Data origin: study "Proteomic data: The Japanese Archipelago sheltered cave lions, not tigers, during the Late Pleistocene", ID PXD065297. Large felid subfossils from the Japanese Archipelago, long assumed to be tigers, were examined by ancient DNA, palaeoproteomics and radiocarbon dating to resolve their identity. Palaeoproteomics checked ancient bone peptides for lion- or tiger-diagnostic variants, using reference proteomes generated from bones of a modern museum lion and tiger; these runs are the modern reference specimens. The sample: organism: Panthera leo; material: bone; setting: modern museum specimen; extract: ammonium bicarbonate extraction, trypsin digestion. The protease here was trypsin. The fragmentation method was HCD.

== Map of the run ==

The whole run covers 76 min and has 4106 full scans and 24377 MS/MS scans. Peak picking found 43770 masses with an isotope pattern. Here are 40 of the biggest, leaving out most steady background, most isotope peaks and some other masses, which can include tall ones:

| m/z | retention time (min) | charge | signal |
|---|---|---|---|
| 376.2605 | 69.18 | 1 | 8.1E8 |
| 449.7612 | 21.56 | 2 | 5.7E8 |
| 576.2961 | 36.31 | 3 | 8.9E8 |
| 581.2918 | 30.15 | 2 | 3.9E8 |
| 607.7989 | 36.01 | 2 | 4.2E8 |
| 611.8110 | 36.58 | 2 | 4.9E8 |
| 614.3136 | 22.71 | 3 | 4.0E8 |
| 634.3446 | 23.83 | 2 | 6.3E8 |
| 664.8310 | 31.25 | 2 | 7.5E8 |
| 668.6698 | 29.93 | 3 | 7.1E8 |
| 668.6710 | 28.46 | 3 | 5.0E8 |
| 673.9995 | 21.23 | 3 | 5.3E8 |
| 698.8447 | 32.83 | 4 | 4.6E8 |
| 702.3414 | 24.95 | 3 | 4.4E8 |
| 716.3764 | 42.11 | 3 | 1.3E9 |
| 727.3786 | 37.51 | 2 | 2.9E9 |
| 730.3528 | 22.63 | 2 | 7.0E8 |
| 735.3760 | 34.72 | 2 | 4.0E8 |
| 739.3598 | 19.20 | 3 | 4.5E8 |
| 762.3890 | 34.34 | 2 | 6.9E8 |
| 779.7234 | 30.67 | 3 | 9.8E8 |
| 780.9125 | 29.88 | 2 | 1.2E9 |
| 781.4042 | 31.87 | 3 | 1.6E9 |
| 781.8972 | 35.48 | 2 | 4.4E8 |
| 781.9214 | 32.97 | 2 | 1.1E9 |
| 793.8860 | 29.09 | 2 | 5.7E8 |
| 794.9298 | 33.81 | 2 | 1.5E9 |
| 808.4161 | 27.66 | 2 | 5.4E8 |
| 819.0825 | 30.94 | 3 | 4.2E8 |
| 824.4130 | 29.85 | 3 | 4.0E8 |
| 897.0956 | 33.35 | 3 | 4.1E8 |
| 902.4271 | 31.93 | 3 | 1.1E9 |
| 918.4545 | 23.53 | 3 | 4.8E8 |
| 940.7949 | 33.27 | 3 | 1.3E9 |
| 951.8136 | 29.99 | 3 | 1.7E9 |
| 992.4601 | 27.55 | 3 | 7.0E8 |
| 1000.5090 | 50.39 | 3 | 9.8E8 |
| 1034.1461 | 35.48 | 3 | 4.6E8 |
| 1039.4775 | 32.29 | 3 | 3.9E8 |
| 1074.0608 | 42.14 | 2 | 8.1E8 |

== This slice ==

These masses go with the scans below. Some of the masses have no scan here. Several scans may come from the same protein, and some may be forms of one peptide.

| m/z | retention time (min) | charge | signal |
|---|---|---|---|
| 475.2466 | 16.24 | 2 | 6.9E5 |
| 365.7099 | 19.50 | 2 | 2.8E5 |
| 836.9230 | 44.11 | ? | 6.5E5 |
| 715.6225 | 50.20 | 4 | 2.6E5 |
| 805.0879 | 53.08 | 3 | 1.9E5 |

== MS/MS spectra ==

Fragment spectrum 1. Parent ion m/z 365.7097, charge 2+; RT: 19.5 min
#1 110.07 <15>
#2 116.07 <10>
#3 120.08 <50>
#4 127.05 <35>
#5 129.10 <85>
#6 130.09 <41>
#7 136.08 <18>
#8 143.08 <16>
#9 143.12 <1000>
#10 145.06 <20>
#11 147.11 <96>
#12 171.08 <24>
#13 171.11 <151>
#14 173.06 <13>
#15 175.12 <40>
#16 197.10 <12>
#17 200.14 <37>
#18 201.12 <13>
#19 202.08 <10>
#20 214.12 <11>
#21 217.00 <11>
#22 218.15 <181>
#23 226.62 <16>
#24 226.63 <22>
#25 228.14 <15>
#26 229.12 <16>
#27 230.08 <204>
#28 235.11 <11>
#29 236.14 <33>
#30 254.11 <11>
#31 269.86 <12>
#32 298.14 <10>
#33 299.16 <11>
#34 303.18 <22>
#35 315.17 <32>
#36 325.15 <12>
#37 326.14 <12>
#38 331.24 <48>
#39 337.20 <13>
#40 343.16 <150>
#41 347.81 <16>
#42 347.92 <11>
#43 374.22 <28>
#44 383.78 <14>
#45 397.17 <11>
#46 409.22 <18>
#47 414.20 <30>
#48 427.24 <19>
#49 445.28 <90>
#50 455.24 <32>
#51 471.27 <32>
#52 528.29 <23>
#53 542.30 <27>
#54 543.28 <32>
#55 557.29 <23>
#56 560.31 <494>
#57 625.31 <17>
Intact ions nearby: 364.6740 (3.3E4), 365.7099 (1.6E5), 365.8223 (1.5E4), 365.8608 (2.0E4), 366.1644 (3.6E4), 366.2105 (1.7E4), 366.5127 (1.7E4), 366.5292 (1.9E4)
Ions assigned: 147.11 is y1, 218.15 is y2, 331.24 is y3, 445.28 is y4, 560.31 is y5, 337.20 is y6++, 171.11 is b2, 129.10 is y1-H2O, 130.09 is y1-NH3, 200.14 is y2-H2O, 201.12 is y2-NH3, 543.28 is y5-NH3, 143.12 is a2, 202.08 is internal N[Deamidated]N-CO, 228.14 is internal NL, 229.12 is internal LN[Deamidated], 230.08 is internal N[Deamidated]N, 343.16 is internal LN[Deamidated]N, 414.20 is internal N[Deamidated]NLA
Putative IDs:
* GLN[Deamidated]NLAK [0.95]

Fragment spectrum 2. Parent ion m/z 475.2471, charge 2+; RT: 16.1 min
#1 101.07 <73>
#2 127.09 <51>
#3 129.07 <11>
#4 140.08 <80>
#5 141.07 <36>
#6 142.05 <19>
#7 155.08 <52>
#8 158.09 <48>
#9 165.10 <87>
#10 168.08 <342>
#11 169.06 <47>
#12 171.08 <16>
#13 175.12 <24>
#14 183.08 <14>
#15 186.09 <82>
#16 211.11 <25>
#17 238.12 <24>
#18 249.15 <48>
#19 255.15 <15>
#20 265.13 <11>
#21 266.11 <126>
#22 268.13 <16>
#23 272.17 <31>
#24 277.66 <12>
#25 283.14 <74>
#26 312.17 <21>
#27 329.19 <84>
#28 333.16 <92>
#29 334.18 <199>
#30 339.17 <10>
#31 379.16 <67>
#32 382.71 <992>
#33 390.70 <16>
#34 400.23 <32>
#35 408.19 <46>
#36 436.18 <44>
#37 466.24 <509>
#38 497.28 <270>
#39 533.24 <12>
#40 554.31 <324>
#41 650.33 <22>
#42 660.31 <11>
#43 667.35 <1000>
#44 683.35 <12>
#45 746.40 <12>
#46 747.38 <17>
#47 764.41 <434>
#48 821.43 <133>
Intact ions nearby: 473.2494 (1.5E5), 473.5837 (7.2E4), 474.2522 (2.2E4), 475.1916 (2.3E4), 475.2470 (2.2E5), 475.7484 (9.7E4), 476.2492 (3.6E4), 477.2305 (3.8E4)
Ions assigned: 175.12 is y1, 400.23 is y4, 497.28 is y5, 249.15 is y5++, 554.31 is y6, 277.66 is y6++, 667.35 is y7, 334.18 is y7++, 764.41 is y8, 382.71 is y8++, 821.43 is y9, 186.09 is b2, 283.14 is b3, 650.33 is y7-NH3, 747.38 is y8-NH3, 168.08 is b2-H2O, 169.06 is b2-NH3, 265.13 is b3-H2O, 266.11 is b3-NH3, 379.16 is b4-NH3, 436.18 is b5-NH3, 533.24 is b6-NH3, 101.07 is a1, 158.09 is a2, 255.15 is a3, 466.24 is p-H2O++, 127.09 is internal GP-CO, 129.07 is internal GA, 155.08 is internal GP, 171.08 is internal P[Oxidation]G, 211.11 is internal PP[Oxidation], 268.13 is internal GPP[Oxidation]
Putative IDs:
* QGPP[Oxidation]GPPGAR [0.90]

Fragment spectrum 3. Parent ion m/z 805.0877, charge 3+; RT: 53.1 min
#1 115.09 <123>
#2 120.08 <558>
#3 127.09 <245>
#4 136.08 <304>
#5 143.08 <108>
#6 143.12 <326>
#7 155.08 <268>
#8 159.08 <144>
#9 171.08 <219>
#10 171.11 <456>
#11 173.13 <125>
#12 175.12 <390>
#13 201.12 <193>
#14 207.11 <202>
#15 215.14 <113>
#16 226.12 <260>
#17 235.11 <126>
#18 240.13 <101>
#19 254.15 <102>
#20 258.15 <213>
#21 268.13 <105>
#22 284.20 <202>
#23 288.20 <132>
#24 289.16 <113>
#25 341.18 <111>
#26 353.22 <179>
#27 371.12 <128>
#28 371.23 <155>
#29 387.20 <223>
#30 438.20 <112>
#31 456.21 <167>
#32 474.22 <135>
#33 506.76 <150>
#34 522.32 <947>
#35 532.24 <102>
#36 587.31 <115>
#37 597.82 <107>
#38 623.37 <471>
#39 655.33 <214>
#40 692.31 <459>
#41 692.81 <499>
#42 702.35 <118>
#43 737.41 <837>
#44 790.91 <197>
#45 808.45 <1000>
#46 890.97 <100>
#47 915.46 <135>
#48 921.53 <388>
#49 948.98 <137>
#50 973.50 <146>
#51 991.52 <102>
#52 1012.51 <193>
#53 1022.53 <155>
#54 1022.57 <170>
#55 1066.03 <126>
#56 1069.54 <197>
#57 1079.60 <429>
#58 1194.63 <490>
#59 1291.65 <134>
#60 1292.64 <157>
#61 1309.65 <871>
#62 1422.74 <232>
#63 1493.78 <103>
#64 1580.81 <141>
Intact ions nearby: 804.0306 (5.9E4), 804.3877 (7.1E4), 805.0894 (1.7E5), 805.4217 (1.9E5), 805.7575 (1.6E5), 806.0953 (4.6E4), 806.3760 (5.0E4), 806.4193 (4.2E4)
Ions assigned: 175.12 is y1, 288.20 is y2, 522.32 is y4, 623.37 is y5, 737.41 is y6, 808.45 is y7, 921.53 is y8, 1022.57 is y9, 1079.60 is y10, 1194.63 is y11, 597.82 is y11++, 1309.65 is y12, 655.33 is y12++, 1422.74 is y13, 1493.78 is y14, 1580.81 is y15, 790.91 is y15++, 890.97 is y17++, 171.11 is b2, 284.20 is b3, 371.23 is b4, 991.52 is b10, 1291.65 is y12-H2O, 353.22 is b4-H2O, 702.35 is b7-H2O, 973.50 is b10-H2O, 143.12 is a2, 159.08 is internal SA, 173.13 is internal LS-CO, 201.12 is internal LS, 207.11 is internal SF-CO, 215.14 is internal TL, 235.11 is internal SF, 240.13 is internal GLS-H2O, 258.15 is internal GLS, 120.08 is imm(F), 1292.64 is y12-H2O 13C
Putative IDs:
* LGLSFN[Deamidated]SISAIDN[Deamidated]GTLANTPHLR [0.95]

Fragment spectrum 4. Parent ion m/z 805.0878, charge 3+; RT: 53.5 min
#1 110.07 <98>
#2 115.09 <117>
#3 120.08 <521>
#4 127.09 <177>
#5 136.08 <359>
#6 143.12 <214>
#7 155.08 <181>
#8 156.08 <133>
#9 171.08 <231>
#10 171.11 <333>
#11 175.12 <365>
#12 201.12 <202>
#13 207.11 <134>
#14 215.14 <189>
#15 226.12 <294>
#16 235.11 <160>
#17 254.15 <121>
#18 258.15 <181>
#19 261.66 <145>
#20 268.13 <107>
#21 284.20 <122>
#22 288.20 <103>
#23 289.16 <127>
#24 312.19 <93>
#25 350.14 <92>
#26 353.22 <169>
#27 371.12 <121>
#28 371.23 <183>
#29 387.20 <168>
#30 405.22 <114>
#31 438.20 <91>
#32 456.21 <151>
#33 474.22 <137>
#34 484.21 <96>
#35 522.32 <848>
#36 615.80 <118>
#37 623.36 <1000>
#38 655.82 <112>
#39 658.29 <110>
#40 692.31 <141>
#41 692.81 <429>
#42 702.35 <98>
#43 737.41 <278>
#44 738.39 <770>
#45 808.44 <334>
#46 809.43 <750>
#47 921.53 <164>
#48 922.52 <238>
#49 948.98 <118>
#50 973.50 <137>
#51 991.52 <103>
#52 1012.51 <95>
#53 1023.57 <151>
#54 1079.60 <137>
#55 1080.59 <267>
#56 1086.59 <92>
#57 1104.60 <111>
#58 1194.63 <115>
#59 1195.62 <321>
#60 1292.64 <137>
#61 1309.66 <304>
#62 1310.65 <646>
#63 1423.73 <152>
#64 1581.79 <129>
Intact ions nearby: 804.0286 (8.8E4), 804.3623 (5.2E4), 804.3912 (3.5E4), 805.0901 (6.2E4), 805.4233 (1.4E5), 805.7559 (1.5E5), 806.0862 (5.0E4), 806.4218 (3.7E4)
The same precursor as scan 3 and at about the same time. A modification may sit on another residue here, which would move the fragments between the two sites. Recurring here: that scan's b2, b3, b4, y1, y2, y4 and y5.
Ions assigned: 175.12 is y1, 288.20 is y2, 522.32 is y4, 261.66 is y4++, 623.36 is y5, 312.19 is y5++, 738.39 is y6, 809.43 is y7, 405.22 is y7++, 922.52 is y8, 1023.57 is y9, 1080.59 is y10, 1195.62 is y11, 1310.65 is y12, 655.82 is y12++, 1423.73 is y13, 1581.79 is y15, 171.11 is b2, 284.20 is b3, 371.23 is b4, 1292.64 is y12-H2O, 353.22 is b4-H2O, 702.35 is b7-NH3, 973.50 is b10-NH3, 1086.59 is b11-NH3, 143.12 is a2, 201.12 is internal LS, 207.11 is internal SF-CO, 215.14 is internal TL, 235.11 is internal SF, 258.15 is internal GLS, 110.07 is imm(H), 120.08 is imm(F)
Putative IDs:
* LGLSFNSISAIDN[Deamidated]GTLAN[Deamidated]TPHLR [0.95]

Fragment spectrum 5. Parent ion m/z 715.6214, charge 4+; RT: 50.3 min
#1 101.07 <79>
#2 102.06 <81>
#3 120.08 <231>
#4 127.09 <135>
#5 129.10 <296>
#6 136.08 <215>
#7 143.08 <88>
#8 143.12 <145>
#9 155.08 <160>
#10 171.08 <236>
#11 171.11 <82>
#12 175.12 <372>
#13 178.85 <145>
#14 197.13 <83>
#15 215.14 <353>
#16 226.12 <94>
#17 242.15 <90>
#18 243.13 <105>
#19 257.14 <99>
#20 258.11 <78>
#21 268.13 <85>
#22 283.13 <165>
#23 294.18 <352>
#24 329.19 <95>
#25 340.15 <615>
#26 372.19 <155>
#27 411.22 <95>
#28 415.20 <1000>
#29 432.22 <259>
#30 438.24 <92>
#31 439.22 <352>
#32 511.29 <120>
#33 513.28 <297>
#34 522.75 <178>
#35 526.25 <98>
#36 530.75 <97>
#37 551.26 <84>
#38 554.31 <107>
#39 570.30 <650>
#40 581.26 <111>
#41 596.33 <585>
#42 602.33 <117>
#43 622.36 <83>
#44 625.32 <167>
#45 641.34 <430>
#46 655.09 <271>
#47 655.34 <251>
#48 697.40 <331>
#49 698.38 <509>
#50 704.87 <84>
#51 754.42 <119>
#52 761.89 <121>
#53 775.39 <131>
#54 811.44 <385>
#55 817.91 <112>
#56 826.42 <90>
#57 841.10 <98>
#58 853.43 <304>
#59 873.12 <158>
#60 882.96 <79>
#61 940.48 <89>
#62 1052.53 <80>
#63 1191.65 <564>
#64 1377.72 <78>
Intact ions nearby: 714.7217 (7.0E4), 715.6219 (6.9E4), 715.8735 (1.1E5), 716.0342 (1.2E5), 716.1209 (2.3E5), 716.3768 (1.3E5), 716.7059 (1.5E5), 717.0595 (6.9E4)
Ions assigned: 294.18 is y2, 581.26 is y5, 1052.53 is y9, 704.87 is y12++, 761.89 is y13++, 826.42 is y14++, 882.96 is y15++, 940.48 is y16++, 873.12 is y23+++, 655.09 is y23++++, 243.13 is b2, 129.10 is y1-H2O, 817.91 is y14-NH3++, 102.06 is a1, 215.14 is a2, 120.08 is imm(F), 655.34 is y23++++ 13C
Putative IDs:
* ELPPDTTLLDLQ[Deamidated]NN[Deamidated]KITEIKDGDFK [0.70]
* ELPPDTTLLDLQ[Deamidated]N[Deamidated]NKITEIKDGDFK [0.10]

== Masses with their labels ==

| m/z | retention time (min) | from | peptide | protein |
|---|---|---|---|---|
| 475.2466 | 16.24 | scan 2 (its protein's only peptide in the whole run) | QGPP[Oxidation]GPPGAR | COL4A4 (rests on one peptide) |
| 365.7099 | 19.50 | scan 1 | GLN[Deamidated]NLAK | DCN |
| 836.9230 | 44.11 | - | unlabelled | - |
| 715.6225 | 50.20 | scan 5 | ELPPDTTLLDLQ[Deamidated]NN[Deamidated]KITEIKDGDFK (site uncertain) | DCN |
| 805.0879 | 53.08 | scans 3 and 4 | LGLSFN[Deamidated]SISAIDN[Deamidated]GTLANTPHLR | DCN |

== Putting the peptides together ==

- Scans 1, 3, 4 and 5: 3 peptides of Decorin (DCN, A0A8C8WQU8, Panthera leo). These scans cover residues 79-103 and 244-273 of its 360 residues.